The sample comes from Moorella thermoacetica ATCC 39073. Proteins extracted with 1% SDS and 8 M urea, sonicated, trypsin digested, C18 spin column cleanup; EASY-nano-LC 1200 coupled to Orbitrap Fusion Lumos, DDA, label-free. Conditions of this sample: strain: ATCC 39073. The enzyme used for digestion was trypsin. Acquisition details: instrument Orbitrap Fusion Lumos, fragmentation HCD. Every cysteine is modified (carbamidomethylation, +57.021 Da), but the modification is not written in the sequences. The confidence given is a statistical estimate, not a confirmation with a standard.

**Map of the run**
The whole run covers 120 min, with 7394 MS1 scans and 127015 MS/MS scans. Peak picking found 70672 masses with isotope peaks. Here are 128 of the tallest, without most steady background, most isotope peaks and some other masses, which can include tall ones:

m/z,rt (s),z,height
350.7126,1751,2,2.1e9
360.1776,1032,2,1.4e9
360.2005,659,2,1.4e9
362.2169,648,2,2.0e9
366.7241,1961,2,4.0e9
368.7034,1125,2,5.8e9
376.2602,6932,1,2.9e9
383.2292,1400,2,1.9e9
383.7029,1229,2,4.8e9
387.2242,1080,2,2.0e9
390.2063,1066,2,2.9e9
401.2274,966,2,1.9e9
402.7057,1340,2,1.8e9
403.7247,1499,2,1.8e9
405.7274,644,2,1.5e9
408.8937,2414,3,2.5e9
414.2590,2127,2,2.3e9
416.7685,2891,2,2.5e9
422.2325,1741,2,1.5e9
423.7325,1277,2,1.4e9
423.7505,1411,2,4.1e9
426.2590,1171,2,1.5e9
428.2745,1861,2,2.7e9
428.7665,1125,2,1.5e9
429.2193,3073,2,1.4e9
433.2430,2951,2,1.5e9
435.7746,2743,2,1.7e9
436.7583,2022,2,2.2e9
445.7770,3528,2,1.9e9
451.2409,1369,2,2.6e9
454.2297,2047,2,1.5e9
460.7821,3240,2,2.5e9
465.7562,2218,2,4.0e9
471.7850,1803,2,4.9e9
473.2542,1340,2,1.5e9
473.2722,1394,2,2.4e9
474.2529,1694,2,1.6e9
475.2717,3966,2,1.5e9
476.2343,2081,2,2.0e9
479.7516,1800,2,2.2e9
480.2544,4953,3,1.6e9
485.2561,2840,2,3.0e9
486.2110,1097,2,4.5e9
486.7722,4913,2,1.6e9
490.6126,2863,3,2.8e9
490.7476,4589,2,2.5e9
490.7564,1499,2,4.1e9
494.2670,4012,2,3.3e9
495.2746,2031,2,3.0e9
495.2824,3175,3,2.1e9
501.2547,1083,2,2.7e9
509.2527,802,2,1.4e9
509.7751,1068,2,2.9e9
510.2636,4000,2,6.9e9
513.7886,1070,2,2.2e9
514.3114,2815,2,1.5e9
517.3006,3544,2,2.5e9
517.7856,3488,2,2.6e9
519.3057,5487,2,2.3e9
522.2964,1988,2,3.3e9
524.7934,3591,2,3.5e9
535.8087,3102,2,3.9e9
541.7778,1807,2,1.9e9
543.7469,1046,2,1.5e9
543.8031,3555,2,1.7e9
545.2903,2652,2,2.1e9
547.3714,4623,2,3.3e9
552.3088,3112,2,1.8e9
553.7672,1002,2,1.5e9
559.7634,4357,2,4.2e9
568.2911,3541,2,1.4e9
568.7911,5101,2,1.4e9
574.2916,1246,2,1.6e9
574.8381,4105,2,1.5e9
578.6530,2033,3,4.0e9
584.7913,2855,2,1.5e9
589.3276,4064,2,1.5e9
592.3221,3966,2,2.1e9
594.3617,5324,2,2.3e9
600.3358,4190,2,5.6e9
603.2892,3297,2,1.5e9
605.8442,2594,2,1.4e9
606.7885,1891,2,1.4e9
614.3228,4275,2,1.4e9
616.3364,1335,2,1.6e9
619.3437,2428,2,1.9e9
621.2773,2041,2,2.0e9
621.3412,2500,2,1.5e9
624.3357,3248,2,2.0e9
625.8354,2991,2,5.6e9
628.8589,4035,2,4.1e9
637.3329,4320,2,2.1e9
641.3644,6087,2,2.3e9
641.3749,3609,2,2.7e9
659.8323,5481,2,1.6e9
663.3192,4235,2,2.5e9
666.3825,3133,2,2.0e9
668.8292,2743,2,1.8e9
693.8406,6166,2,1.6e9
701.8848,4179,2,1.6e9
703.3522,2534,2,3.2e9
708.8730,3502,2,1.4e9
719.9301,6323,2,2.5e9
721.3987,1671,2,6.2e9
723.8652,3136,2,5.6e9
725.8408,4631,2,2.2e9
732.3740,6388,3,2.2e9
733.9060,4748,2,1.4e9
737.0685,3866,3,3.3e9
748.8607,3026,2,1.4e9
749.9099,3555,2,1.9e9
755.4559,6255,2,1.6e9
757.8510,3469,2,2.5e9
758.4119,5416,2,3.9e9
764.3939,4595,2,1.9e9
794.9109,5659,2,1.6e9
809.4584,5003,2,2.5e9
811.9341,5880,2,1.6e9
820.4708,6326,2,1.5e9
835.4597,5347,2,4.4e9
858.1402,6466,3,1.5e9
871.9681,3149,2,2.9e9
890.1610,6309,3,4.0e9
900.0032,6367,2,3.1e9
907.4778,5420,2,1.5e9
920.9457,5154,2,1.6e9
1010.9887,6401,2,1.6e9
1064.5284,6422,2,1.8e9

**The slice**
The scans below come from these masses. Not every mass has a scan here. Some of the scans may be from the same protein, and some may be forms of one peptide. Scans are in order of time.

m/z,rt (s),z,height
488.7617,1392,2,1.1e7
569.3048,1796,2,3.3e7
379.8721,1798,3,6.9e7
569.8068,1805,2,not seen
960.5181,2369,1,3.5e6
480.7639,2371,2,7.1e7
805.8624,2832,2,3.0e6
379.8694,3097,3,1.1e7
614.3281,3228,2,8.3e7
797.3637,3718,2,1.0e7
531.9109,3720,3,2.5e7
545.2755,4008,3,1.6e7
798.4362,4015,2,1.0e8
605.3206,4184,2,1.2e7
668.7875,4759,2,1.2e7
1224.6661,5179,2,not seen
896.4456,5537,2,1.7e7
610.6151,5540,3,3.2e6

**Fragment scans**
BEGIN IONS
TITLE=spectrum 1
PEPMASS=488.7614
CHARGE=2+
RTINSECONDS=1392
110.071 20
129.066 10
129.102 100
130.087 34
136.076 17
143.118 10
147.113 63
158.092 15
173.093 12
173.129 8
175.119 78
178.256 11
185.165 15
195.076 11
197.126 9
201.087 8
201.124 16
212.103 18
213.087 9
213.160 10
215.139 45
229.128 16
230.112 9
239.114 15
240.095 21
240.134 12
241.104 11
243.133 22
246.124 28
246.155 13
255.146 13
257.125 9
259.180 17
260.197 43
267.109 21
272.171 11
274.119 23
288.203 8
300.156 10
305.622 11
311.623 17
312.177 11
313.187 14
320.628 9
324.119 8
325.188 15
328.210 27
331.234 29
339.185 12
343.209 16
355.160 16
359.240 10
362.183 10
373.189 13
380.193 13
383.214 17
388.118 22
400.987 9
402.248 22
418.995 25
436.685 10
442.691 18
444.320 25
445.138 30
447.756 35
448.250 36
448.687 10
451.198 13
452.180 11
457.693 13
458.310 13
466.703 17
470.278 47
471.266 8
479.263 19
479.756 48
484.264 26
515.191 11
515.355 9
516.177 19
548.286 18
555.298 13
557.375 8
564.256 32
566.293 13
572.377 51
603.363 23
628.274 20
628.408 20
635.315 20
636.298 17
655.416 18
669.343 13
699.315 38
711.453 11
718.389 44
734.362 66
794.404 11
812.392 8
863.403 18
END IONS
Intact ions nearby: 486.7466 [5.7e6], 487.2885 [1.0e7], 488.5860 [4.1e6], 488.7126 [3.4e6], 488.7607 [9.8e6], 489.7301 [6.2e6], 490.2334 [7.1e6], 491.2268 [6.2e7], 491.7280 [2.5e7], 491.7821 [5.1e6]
Candidate sequences:
1) QEM(+15.99)GALALK - confident, 99%
Peak identities: y1-H2O (129.102) | y1-NH3 (130.087) | y1 (147.113) | a2 (230.112) | b2-H2O (240.095) | y2 (260.197) | internal GALA (313.187) | y3 (331.234) | b3-NH3 (388.118) | y4 (444.320) | b4-NH3 (445.138) | prec-H2O^2+ (479.756) | b5-H2O (515.191) | y5 (515.355) | b5-NH3 (516.177) | y6 (572.377) | b6-H2O (628.274) | y7-CH4SO (655.416) | b7-H2O (699.315) | b8-H2O (812.392)

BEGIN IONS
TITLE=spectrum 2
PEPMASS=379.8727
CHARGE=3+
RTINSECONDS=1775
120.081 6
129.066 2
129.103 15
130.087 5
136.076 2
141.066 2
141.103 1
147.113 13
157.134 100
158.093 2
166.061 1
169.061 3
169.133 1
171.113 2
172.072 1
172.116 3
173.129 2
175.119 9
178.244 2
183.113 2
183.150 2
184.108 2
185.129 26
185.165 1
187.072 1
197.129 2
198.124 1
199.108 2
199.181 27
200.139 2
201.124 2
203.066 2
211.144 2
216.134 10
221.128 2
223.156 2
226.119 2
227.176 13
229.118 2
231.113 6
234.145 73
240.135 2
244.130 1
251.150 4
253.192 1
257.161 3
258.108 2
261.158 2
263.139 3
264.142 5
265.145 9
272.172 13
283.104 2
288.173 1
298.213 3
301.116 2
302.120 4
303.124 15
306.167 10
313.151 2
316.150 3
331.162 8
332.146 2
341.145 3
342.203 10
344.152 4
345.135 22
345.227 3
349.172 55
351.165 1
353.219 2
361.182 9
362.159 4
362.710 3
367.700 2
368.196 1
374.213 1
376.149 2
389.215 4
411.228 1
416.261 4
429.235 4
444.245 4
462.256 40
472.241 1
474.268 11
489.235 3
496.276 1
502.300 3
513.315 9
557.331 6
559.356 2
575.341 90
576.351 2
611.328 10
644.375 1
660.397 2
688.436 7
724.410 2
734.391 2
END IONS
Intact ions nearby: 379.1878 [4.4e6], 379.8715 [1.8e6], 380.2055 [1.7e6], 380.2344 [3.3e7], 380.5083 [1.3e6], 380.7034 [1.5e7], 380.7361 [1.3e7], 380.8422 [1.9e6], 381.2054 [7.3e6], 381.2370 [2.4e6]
Candidate sequences:
1) EGNIIHLGER - fairly confident, 90%
Peak identities: y1-NH3 (158.093) | b2-H2O (169.061) | y1 (175.119) | b2 (187.072) | b3-H2O (283.104) | b3 (301.116) | y5^2+ (306.167) | y3 (361.182) | y6^2+ (362.710) | b7^2+ (389.215) | y4 (474.268) | y9-NH3^2+ (496.276) | y5 (611.328) | y6 (724.410)

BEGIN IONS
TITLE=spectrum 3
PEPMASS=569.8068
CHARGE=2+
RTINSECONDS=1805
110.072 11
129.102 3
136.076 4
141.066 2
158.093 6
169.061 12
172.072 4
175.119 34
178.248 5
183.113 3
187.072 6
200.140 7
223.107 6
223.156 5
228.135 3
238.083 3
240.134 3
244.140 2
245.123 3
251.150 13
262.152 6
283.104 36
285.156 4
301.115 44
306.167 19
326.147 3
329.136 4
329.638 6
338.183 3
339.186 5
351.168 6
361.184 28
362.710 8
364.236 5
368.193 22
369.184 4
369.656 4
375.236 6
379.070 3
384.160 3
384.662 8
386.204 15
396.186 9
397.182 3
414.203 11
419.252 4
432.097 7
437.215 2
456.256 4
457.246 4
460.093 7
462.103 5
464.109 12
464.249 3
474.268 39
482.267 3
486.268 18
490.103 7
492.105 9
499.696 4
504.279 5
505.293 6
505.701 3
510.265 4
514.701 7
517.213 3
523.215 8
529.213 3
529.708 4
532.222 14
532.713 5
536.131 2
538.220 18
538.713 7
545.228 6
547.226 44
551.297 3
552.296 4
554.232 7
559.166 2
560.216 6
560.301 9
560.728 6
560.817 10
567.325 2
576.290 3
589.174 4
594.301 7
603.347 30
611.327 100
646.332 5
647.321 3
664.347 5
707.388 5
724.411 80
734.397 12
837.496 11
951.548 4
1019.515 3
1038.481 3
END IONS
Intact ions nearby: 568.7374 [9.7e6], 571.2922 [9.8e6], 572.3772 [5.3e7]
Candidate sequences:
1) EGNIIHLGER picked at isotope +1 - confident, 99%
Peak identities: immonium H (110.072) | y1-NH3 (158.093) | b2-H2O (169.061) | internal GN (172.072) | y1 (175.119) | b2 (187.072) | internal NI-CO (200.140) | internal IH-CO (223.156) | internal NI (228.135) | internal IH (251.150) | b3-H2O (283.104) | internal GNI (285.156) | b3 (301.115) | y5^2+ (306.167) | y3 (361.184) | y6^2+ (362.710) | internal IIH (364.236) | a4 (386.204) | b4-H2O (396.186) | b4 (414.203) | y7^2+ (419.252) | internal HLGE (437.215) | y4-H2O (456.256) | y4-NH3 (457.246) | y4 (474.268) | prec-H2O^2+ (560.301) | y5-NH3 (594.301) | y5 (611.327) | b6-H2O (646.332) | b6-NH3 (647.321) | b6 (664.347) | y6-NH3 (707.388) | y6 (724.411) | y7 (837.496)

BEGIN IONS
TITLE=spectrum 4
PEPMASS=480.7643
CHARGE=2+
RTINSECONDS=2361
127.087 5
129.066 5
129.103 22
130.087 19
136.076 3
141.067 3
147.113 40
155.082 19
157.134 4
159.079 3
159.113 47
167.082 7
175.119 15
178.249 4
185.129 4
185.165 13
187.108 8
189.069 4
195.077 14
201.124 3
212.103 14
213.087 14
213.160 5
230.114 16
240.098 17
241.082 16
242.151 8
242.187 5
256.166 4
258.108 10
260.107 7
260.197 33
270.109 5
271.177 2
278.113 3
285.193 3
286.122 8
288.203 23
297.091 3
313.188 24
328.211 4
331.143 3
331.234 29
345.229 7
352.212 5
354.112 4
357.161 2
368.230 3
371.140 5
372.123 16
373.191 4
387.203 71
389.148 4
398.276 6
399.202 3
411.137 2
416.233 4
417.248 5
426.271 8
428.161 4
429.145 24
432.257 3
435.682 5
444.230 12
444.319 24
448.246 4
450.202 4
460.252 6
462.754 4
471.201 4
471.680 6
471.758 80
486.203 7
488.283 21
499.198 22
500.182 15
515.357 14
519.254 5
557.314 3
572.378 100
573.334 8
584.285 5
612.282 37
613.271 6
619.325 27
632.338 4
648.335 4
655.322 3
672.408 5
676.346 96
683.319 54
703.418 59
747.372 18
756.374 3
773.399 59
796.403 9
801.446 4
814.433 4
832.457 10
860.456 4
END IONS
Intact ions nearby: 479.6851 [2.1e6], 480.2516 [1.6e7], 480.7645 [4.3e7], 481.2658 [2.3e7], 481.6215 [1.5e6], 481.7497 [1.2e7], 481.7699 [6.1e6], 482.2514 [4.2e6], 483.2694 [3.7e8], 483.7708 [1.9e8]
Relative to scan 1, the neutral mass is about 15.99 Da lighter. Shared peaks include that scan's y1, y2, y3, y4, y5 and y6.
Candidate sequences:
1) QEMGALALK - confident, 99%
Peak identities: internal GA (129.066) | y1-H2O (129.103) | y1-NH3 (130.087) | y1 (147.113) | internal AL-CO (157.134) | internal AL (185.129) | internal MG (189.069) | a2 (230.114) | b2-H2O (240.098) | b2-NH3 (241.082) | internal GAL (242.151) | y2-H2O (242.187) | internal ALA (256.166) | b2 (258.108) | internal MGA (260.107) | y2 (260.197) | internal GALA (313.188) | y3 (331.234) | y7^2+ (352.212) | b3-H2O (371.140) | b3-NH3 (372.123) | internal MGAL (373.191) | b3 (389.148) | b4-H2O (428.161) | b4-NH3 (429.145) | y4 (444.319) | prec-H2O^2+ (471.758) | b5-H2O (499.198) | b5-NH3 (500.182) | y5 (515.357) | y6 (572.378) | b6-H2O (612.282) | b6-NH3 (613.271) | b7-H2O (683.319) | y7 (703.418) | b8-H2O (796.403) | y8 (832.457)

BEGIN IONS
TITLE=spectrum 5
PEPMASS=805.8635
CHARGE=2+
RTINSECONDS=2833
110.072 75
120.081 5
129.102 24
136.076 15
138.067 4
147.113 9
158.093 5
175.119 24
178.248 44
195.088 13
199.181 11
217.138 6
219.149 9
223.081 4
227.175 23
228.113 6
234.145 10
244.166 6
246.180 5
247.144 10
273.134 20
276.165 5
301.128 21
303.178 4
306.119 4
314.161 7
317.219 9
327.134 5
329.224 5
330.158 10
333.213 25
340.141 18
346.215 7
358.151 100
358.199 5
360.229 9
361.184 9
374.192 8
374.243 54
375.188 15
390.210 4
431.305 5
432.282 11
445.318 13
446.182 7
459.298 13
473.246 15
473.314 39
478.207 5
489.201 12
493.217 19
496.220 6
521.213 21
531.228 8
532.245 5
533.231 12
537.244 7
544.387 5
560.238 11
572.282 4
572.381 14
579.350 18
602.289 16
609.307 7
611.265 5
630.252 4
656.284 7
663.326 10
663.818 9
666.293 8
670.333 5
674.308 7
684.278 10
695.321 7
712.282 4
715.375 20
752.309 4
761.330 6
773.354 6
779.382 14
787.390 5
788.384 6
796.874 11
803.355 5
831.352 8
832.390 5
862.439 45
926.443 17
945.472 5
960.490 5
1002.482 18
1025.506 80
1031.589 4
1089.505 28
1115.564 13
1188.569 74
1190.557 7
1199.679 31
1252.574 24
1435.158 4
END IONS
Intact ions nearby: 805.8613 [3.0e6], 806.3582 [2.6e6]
Candidate sequences:
1) YGHYYFIEM(+15.99)NTR picked at isotope +1 - confident, 99%
Peak identities: immonium H (110.072) | immonium F (120.081) | immonium Y (136.076) | y1-NH3 (158.093) | y1 (175.119) | y2 (276.165) | a3 (330.158) | b3-H2O (340.141) | b3 (358.151) | y3 (390.210) | y4-CH4SO (473.246) | a4 (493.217) | b4 (521.213) | y4 (537.244) | y5-CH4SO (602.289) | internal HYYF (611.265) | a5 (656.284) | y5 (666.293) | b5 (684.278) | y10^2+ (695.321) | y6-CH4SO (715.375) | y6 (779.382) | a6 (803.355) | b6 (831.352) | y7-CH4SO (862.439) | y7 (926.443) | y8-CH4SO (1025.506) | y8 (1089.505) | y9-CH4SO (1188.569) | y9 (1252.574)

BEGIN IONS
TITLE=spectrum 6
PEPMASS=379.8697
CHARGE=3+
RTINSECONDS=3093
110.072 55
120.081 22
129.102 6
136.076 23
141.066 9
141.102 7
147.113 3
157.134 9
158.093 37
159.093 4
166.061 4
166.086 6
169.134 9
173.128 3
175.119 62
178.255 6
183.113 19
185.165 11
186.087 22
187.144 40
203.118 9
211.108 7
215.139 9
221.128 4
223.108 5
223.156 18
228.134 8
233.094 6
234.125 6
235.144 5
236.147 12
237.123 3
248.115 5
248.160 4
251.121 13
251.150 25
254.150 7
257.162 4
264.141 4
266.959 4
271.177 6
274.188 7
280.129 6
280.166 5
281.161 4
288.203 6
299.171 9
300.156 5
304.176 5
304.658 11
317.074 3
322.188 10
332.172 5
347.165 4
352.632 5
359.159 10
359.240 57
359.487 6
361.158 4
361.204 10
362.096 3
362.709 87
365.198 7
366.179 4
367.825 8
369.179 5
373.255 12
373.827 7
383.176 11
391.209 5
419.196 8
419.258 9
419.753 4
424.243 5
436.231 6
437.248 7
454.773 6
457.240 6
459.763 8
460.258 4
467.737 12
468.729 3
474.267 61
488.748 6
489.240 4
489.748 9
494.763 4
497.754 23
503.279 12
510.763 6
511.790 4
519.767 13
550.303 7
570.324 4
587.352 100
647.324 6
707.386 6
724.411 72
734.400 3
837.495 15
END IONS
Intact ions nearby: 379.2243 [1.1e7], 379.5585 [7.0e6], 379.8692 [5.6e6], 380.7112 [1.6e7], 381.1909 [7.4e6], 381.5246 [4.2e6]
Candidate sequences:
1) EGNIIHLGER - tentative, 40%
2) EGNIHILGER - doubtful, 25%
Two adjacent residues could be the other way round.
Peak identities (best match): immonium H (110.072) | y1-NH3 (158.093) | y1 (175.119) | internal LGE (300.156) | y6^2+ (362.709) | y4-NH3 (457.240) | y4 (474.267) | y6-NH3 (707.386) | y6 (724.411) | y7 (837.495)

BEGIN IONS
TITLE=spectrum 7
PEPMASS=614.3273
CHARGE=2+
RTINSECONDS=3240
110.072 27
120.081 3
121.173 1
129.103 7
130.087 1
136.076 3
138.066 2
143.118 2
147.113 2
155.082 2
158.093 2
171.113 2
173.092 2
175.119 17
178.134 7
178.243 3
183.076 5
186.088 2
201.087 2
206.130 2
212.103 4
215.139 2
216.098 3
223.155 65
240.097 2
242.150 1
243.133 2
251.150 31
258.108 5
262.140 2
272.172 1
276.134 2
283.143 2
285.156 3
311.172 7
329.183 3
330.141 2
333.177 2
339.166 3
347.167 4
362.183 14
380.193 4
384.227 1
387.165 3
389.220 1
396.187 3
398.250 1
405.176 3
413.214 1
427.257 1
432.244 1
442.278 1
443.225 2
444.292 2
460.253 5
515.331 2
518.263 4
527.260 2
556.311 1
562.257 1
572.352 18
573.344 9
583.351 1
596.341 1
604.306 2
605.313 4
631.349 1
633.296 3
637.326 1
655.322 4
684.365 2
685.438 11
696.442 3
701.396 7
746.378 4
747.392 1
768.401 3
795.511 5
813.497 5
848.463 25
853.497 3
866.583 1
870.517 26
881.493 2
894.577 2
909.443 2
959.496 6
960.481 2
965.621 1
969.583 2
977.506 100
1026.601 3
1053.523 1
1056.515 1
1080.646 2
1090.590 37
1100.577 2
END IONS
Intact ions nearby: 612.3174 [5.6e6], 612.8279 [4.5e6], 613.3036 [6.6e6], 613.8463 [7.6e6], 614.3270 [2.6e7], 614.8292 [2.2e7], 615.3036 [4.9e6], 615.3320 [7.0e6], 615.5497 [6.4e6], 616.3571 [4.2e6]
Candidate sequences:
1) HIEFQIIGDR - confident, 99%
Peak identities: immonium H (110.072) | immonium F (120.081) | internal IG-CO (143.118) | y1-NH3 (158.093) | internal IG (171.113) | y1 (175.119) | internal IE-CO (215.139) | a2 (223.155) | internal QI (242.150) | internal IE (243.133) | b2 (251.150) | internal FQ (276.134) | y3-NH3 (330.141) | y3 (347.167) | b3-H2O (362.183) | b3 (380.193) | internal EFQ-H2O (387.165) | internal FQI (389.220) | internal EFQ (405.176) | b7-H2O^2+ (432.244) | y4-NH3 (443.225) | y4 (460.253) | b9-H2O^2+ (518.263) | b4 (527.260) | y5-NH3 (556.311) | b5 (655.322) | y6-NH3 (684.365) | y6 (701.396) | b6 (768.401) | y7 (848.463) | a7 (853.497) | b7 (881.493) | y8-H2O (959.496) | y8-NH3 (960.481) | y8 (977.506) | y9 (1090.590)
Another precursor seems to contribute: EAGVGQIGAGLVR, 2+, precursor 613.85. Ions: b2 (201.087) | b3 (258.108) | y4 (444.292) | y5 (515.331) | y6 (572.352) | y7 (685.438) | y8 (813.497) | y9 (870.517) | y10 (969.583) | y11 (1026.601)

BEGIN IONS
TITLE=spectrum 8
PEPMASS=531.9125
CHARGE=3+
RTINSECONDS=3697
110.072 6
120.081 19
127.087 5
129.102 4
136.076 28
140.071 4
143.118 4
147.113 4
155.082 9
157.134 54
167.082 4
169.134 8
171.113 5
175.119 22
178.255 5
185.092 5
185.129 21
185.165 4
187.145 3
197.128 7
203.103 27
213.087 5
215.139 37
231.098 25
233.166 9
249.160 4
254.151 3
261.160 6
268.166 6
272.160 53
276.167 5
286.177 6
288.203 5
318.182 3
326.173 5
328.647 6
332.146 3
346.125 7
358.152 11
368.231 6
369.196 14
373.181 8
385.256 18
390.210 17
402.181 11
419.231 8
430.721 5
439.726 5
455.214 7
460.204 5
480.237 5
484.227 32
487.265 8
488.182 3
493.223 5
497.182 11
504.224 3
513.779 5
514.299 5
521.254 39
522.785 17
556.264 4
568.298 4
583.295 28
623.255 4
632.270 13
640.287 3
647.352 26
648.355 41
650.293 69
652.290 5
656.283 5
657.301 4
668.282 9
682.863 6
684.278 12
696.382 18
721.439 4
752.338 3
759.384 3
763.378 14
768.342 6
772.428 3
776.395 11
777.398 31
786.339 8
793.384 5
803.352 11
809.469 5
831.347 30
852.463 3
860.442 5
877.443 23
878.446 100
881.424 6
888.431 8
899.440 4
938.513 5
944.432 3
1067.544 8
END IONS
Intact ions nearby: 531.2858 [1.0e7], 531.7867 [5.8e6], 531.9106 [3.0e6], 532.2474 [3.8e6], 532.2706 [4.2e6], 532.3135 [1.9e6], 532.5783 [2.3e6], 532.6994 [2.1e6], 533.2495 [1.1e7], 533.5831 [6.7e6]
Candidate sequences:
1) YGHYYFIEMNTR - confident, 99%
Peak identities: immonium H (110.072) | immonium F (120.081) | immonium Y (136.076) | y1 (175.119) | y2 (276.167) | b3 (358.152) | y3-NH3 (373.181) | y3 (390.210) | y4-NH3 (504.224) | y4 (521.254) | y5 (650.293) | a5 (656.283) | b5 (684.278) | y6 (763.378) | a6 (803.352) | b6 (831.347) | b7 (944.432)
Another precursor seems to contribute: TETPVEEILVDGHR, 3+, precursor 532.27. Ions: b2 (231.098) | b3 (332.146) | y4 (484.227) | y5 (583.295) | y6 (696.382) | y7 (809.469) | b8 (899.440) | y8 (938.513) | y9 (1067.544)

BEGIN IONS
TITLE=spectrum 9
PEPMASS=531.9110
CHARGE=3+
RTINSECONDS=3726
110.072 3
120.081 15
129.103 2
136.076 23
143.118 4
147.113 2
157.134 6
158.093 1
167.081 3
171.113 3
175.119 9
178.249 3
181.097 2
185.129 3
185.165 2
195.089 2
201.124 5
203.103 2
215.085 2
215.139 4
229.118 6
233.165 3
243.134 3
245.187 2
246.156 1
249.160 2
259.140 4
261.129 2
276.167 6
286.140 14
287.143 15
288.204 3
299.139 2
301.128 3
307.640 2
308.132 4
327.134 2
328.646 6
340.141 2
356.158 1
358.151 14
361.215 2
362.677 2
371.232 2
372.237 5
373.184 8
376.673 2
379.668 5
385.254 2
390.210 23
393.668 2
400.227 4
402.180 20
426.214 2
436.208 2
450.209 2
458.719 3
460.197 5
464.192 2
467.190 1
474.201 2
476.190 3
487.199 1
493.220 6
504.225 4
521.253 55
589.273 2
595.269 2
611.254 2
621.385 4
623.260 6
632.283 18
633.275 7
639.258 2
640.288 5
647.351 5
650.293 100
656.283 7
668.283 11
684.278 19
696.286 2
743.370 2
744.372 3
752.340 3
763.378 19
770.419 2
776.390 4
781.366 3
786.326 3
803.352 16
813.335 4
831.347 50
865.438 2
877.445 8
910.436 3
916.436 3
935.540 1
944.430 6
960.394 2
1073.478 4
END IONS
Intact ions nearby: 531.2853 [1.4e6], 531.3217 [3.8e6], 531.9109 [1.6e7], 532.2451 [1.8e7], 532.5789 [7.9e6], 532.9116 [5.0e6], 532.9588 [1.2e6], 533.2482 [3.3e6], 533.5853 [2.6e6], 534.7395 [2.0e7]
Same precursor as scan 8 and at about the same time. Recurring here: scan 8's b6, b7, y1, y2, y3, y4, y5 and y6.
Candidate sequences:
1) YGHYYFIEMNTR - confident, 99%
Peak identities: immonium H (110.072) | immonium F (120.081) | immonium Y (136.076) | y1-NH3 (158.093) | y1 (175.119) | internal GH (195.089) | internal IE-CO (215.139) | internal IE (243.134) | y2-NH3 (259.140) | y4^2+ (261.129) | y2 (276.167) | internal YY-CO (299.139) | internal HY (301.128) | internal YY (327.134) | b3-H2O (340.141) | b3 (358.151) | y3-NH3 (373.184) | y3 (390.210) | internal HYY (464.192) | internal YYF (474.201) | y4-NH3 (504.225) | y4 (521.253) | y5-H2O (632.283) | y5 (650.293) | a5 (656.283) | b5 (684.278) | y6 (763.378) | a6 (803.352) | b6-H2O (813.335) | b6 (831.347) | a7 (916.436) | b7 (944.430) | b8 (1073.478)

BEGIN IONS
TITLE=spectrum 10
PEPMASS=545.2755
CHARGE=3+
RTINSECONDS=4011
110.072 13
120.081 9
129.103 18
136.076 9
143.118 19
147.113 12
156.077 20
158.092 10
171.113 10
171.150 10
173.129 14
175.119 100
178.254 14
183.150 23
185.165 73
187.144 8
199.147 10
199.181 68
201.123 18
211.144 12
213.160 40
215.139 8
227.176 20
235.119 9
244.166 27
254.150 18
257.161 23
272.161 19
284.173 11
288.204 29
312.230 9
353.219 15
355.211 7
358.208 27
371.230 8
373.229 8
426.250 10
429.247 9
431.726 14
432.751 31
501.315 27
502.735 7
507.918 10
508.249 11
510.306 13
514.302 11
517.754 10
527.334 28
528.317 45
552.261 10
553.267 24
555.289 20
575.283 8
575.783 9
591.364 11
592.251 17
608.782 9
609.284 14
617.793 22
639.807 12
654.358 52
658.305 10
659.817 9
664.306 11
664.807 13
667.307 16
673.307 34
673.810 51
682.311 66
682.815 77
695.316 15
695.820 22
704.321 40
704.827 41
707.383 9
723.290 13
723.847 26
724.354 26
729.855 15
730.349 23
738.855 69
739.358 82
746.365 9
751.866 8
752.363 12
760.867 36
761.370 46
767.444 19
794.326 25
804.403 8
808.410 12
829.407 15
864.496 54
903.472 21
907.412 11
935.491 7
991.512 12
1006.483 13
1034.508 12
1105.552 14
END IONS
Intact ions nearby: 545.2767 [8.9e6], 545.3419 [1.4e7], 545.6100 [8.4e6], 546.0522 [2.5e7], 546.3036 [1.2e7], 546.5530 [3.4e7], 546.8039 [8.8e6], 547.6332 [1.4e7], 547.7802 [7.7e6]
Candidate sequences:
1) ILEEAPSGALTPELR, carrying a calcium ion in place of two protons (+37.947 Da) at an undetermined site - tentative, 40%
Peak identities: y1-NH3 (158.092) | y1 (175.119) | a2 (199.181) | b2 (227.176) | y2 (288.204) | y11^2+ (575.283) | y11^2+ M+1 (575.783) | y12^2+ (639.807) | y13-H2O^2+ (695.316) | y13-NH3^2+ (695.820) | y13^2+ (704.321) | y13^2+ M+1 (704.827) | y14-H2O^2+ (751.866) | y14-H2O^2+ M+1 (752.363) | y14^2+ (760.867) | y14^2+ M+1 (761.370)

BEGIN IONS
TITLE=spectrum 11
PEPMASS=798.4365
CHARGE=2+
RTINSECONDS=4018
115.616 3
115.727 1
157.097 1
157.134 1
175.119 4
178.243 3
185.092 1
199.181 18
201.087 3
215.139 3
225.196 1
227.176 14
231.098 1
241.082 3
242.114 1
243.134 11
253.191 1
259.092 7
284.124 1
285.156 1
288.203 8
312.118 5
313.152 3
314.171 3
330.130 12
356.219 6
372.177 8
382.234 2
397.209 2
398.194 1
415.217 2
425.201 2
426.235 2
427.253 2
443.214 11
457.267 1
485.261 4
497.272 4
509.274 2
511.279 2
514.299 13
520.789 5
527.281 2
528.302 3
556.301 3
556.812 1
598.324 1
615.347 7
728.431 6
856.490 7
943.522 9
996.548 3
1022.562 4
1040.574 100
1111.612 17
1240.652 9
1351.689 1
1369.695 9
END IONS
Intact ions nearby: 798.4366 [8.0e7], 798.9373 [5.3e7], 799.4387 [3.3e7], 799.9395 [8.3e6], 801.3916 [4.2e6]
Candidate sequences:
1) ILEEAPSGALTPELR - confident, 99%
Peak identities: internal PS-CO (157.097) | y1 (175.119) | internal PS (185.092) | a2 (199.181) | internal EA (201.087) | internal LT (215.139) | b2 (227.176) | internal EE-CO (231.098) | internal EE-H2O (241.082) | internal PSG (242.114) | internal LE (243.134) | internal EE (259.092) | y2 (288.203) | internal EEA-H2O (312.118) | internal APSG (313.152) | internal EEA (330.130) | b3 (356.219) | internal LEE (372.177) | internal PSGAL (426.235) | internal LEEA (443.214) | a4 (457.267) | b4 (485.261) | y4-NH3 (497.272) | y4 (514.299) | y10^2+ (520.789) | internal PSGALT (527.281) | a5 (528.302) | b5 (556.301) | y5-NH3 (598.324) | y5 (615.347) | y6 (728.431) | y8 (856.490) | y9 (943.522) | y10-H2O (1022.562) | y10 (1040.574) | y11 (1111.612) | y12 (1240.652) | y13-H2O (1351.689) | y13 (1369.695)

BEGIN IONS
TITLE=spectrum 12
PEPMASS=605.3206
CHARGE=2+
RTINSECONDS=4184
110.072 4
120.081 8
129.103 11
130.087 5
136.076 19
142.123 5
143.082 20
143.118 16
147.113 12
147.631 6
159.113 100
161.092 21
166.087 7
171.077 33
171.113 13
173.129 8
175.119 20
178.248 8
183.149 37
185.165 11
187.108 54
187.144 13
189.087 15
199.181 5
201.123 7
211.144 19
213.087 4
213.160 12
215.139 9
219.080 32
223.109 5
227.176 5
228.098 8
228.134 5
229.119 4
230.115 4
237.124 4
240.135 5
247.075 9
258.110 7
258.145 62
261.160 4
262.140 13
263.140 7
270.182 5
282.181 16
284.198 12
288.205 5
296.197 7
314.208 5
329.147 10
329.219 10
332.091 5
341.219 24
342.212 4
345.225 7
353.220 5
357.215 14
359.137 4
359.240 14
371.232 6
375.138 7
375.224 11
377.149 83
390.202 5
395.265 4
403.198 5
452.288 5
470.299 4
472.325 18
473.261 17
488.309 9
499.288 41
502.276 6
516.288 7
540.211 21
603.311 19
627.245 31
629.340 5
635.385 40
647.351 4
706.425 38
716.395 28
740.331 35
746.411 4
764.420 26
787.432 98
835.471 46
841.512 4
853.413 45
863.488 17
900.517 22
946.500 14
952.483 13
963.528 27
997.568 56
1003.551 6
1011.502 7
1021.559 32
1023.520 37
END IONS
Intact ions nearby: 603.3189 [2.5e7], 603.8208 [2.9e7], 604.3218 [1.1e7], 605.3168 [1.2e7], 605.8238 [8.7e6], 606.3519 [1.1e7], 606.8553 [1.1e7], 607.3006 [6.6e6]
Candidate sequences:
1) STGTVEFLLDK - confident, 99%
Peak identities: immonium F (120.081) | y1-H2O (129.103) | y1-NH3 (130.087) | y1 (147.113) | a2 (161.092) | b2-H2O (171.077) | b2 (189.087) | b3-H2O (228.098) | y2 (262.140) | b4-H2O (329.147) | y3-H2O (357.215) | y3 (375.224) | y4-H2O (470.299) | y4 (488.309) | y9-H2O^2+ (502.276) | y6-H2O (746.411) | y6 (764.420) | y7 (863.488) | y9-H2O (1003.551) | y9 (1021.559)

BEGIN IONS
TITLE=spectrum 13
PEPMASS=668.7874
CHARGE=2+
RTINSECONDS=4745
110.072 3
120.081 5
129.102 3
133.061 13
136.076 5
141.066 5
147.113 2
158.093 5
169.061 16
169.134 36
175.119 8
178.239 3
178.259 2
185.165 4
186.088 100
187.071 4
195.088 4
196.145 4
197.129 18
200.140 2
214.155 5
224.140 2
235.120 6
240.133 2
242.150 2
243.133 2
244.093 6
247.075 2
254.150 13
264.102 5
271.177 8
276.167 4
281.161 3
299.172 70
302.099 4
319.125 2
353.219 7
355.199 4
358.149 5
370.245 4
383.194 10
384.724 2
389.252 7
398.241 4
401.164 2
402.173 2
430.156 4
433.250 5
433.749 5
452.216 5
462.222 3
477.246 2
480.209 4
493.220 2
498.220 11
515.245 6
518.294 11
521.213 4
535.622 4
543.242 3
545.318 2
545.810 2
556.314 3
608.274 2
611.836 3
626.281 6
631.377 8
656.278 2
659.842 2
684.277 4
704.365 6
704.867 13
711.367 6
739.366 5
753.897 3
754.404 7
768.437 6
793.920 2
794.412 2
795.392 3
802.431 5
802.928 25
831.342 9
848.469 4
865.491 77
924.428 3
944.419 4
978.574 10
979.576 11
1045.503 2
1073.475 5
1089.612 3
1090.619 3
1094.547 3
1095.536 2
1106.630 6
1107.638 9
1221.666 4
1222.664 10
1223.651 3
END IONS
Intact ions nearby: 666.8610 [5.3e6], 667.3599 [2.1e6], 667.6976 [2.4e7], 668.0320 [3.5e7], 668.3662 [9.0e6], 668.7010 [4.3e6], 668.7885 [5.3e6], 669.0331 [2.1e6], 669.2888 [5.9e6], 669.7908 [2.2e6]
Against scan 9, the neutral mass is about 257.15 Da lighter. The peaks in common include that scan's b3, b5, b6, b7 and b8. Moved by the same mass: that scan's y3 to 133.061 (y1 here), y4 to 264.102 (y2 here).
Candidate sequences:
1) YGHYYFIEMN - fairly confident, 85%
Peak identities: immonium H (110.072) | immonium F (120.081) | y1 (133.061) | immonium Y (136.076) | y2-NH3 (247.075) | y2 (264.102) | b3 (358.149) | a4 (493.220) | b4 (521.213) | a5 (656.278) | b5 (684.277) | b6 (831.342) | b7 (944.419) | b8 (1073.475)

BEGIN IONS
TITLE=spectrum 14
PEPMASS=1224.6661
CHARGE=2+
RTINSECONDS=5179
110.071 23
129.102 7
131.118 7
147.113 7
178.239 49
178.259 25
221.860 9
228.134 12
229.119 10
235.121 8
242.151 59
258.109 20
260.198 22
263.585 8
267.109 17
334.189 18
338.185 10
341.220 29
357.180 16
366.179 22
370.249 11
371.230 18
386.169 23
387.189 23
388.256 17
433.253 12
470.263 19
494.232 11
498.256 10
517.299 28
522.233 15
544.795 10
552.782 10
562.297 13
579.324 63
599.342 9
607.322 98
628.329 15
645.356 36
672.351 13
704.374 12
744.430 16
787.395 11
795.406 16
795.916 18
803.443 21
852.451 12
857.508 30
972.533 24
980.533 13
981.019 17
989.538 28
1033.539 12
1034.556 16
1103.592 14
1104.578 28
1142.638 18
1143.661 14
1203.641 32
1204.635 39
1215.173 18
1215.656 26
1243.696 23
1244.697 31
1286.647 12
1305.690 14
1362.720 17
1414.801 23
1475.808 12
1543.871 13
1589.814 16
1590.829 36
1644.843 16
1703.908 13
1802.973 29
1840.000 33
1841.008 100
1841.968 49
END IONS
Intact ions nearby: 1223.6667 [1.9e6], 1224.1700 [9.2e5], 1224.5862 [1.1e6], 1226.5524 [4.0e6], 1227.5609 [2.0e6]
Candidate sequences:
1) IQVEHPVTEAVTGIDLVQEQIK picked at isotope +2 - confident, 99%
Peak identities: immonium H (110.071) | y1-H2O (129.102) | y1 (147.113) | internal QV (228.134) | internal VE (229.119) | internal HP (235.121) | b2 (242.151) | internal QE (258.109) | y2 (260.198) | internal EH (267.109) | internal HPV (334.189) | b3 (341.220) | internal QVE (357.180) | internal VEH (366.179) | y3-H2O (370.249) | y3-NH3 (371.230) | internal QEQ (386.169) | internal TGID (387.189) | y3 (388.256) | b4 (470.263) | internal PVTEA (498.256) | y4 (517.299) | a5 (579.324) | b5 (607.322) | y5-NH3 (628.329) | y5 (645.356) | b13-H2O^2+ (672.351) | b6 (704.374) | y6 (744.430) | b15^2+ (795.406) | b7 (803.443) | y7 (857.508) | y8 (972.533) | y18-NH3^2+ (980.533) | b9 (1033.539) | b10 (1104.578) | y10 (1142.638) | b11 (1203.641) | b11 M+1 (1204.635) | prec-NH3^2+ (1215.173) | y11 (1243.696) | y11 M+1 (1244.697) | b15 (1589.814) | b15 M+1 (1590.829) | y17 (1840.000) | y17 M+1 (1841.008)

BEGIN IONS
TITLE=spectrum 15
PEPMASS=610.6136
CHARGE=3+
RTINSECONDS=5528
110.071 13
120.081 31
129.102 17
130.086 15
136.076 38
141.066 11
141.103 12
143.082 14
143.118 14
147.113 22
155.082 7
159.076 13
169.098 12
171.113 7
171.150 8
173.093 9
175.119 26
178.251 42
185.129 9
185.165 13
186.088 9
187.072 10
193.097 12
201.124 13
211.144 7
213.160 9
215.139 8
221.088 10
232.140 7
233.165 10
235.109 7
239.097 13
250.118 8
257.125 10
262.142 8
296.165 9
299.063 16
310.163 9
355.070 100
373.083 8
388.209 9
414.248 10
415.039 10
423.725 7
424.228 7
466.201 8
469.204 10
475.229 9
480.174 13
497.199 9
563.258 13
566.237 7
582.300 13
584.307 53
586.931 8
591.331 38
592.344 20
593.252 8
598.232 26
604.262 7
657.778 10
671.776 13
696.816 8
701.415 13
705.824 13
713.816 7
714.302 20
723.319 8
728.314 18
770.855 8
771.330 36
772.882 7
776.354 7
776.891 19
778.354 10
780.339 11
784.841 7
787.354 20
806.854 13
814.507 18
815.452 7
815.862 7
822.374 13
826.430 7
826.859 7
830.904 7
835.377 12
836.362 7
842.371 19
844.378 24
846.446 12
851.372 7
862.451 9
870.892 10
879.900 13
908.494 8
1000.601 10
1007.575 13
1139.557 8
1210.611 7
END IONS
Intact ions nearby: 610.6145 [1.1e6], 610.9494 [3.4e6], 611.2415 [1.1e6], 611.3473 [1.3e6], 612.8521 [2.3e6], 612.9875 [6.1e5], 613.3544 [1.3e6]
Candidate sequences:
1) AANYYSTGTVEFLLDK + a calcium ion in place of two protons (+37.947 Da) (site open) - tentative, 40%
Peak identities: immonium F (120.081) | y1-H2O (129.102) | y1-NH3 (130.086) | immonium Y (136.076) | b2 (143.082) | y1 (147.113) | b3 (257.125) | y2 (262.142) | y14^3+ (563.258) | y12-H2O^2+ (696.816) | y12^2+ (705.824) | b7 (771.330) | y13-H2O^2+ (778.354) | y13^2+ (787.354) | y14-H2O^2+ (835.377) | y14^2+ (844.378) | y15-H2O^2+ (870.892) | y15^2+ (879.900)

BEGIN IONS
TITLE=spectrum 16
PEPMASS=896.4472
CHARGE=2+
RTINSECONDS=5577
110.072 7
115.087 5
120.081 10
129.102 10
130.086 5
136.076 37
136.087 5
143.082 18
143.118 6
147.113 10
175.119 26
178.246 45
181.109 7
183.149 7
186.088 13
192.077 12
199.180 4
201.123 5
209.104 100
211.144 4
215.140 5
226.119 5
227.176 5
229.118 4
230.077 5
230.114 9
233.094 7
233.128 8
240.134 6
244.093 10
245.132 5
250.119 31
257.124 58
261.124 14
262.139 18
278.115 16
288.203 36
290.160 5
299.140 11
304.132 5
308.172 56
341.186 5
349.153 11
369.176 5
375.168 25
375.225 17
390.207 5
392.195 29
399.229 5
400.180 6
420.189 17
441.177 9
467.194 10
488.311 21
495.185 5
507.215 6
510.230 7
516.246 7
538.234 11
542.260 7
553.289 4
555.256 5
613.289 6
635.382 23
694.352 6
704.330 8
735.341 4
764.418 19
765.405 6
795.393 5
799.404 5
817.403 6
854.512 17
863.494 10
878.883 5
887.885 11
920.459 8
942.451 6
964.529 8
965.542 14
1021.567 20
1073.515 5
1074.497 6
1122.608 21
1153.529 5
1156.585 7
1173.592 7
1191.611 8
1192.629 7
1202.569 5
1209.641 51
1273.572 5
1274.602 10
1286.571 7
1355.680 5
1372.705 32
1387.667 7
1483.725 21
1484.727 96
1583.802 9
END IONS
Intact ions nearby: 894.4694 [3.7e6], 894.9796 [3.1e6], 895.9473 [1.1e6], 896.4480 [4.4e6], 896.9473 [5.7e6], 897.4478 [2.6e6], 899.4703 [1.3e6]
Relative to scan 12, this peptide measures about 582.25 Da heavier. Recurring here: scan 12's y1, y2, y3, y4, y6, y7 and y9.
Candidate sequences:
1) AANYYSTGTVEFLLDK - confident, 99%
Peak identities: a2 (115.087) | immonium F (120.081) | y1-H2O (129.102) | y1-NH3 (130.086) | immonium Y (136.076) | b2 (143.082) | y1 (147.113) | b3 (257.124) | y2 (262.139) | internal ANY (349.153) | y3 (375.225) | internal EFL (390.207) | a4 (392.195) | b4 (420.189) | internal NYY (441.177) | y4 (488.311) | y10-NH3^2+ (553.289) | y5 (635.382) | y6 (764.418) | y7 (863.494) | y8 (964.529) | y9 (1021.567) | y10 (1122.608) | y11-H2O (1191.611) | y11-NH3 (1192.629) | y11 (1209.641) | b12-H2O (1286.571) | y12-NH3 (1355.680) | y12 (1372.705)

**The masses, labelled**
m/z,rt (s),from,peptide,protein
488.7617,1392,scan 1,QEM(+15.99)GALALK,Biotin carboxylase (Q2RIA6)
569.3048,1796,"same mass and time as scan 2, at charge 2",EGNIIHLGER,Biotin carboxylase (Q2RIA6)
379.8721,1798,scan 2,EGNIIHLGER,Biotin carboxylase (Q2RIA6)
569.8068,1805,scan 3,EGNIIHLGER picked at isotope +1,Biotin carboxylase (Q2RIA6)
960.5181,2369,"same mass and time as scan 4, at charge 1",QEMGALALK,Biotin carboxylase (Q2RIA6)
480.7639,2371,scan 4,QEMGALALK,Biotin carboxylase (Q2RIA6)
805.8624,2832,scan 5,YGHYYFIEM(+15.99)NTR picked at isotope +1,Biotin carboxylase (Q2RIA6)
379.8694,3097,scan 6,EGNIIHLGER (only a guess),"Biotin carboxylase (Q2RIA6), if the peptide is right"
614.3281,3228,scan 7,HIEFQIIGDR,Biotin carboxylase (Q2RIA6)
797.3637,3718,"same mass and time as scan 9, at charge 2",YGHYYFIEMNTR,Biotin carboxylase (Q2RIA6)
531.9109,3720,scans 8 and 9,YGHYYFIEMNTR,Biotin carboxylase (Q2RIA6)
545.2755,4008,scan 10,ILEEAPSGALTPELR with a calcium ion in place of two protons (+37.947 Da); the site is not settled (only a guess),"Biotin carboxylase (Q2RIA6), if the peptide is right"
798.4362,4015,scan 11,ILEEAPSGALTPELR,Biotin carboxylase (Q2RIA6)
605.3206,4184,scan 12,STGTVEFLLDK,Biotin carboxylase (Q2RIA6)
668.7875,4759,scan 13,YGHYYFIEMN,Biotin carboxylase (Q2RIA6)
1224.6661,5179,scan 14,IQVEHPVTEAVTGIDLVQEQIK picked at isotope +2,Biotin carboxylase (Q2RIA6)
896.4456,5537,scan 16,AANYYSTGTVEFLLDK,Biotin carboxylase (Q2RIA6)
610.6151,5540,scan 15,AANYYSTGTVEFLLDK + a calcium ion in place of two protons (+37.947 Da) (site open) (only a guess),"Biotin carboxylase (Q2RIA6), if the peptide is right"

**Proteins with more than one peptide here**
- Scans 1, 2, 3, 4, 5, 7, 8, 9, 11, 12, 13, 14 and 16: 9 peptides of Biotin carboxylase (Moth_1524, Q2RIA6). These scans cover residues 208-227, 238-261 and 265-314 of its 448 residues. Scans 6, 10 and 15 may belong here too.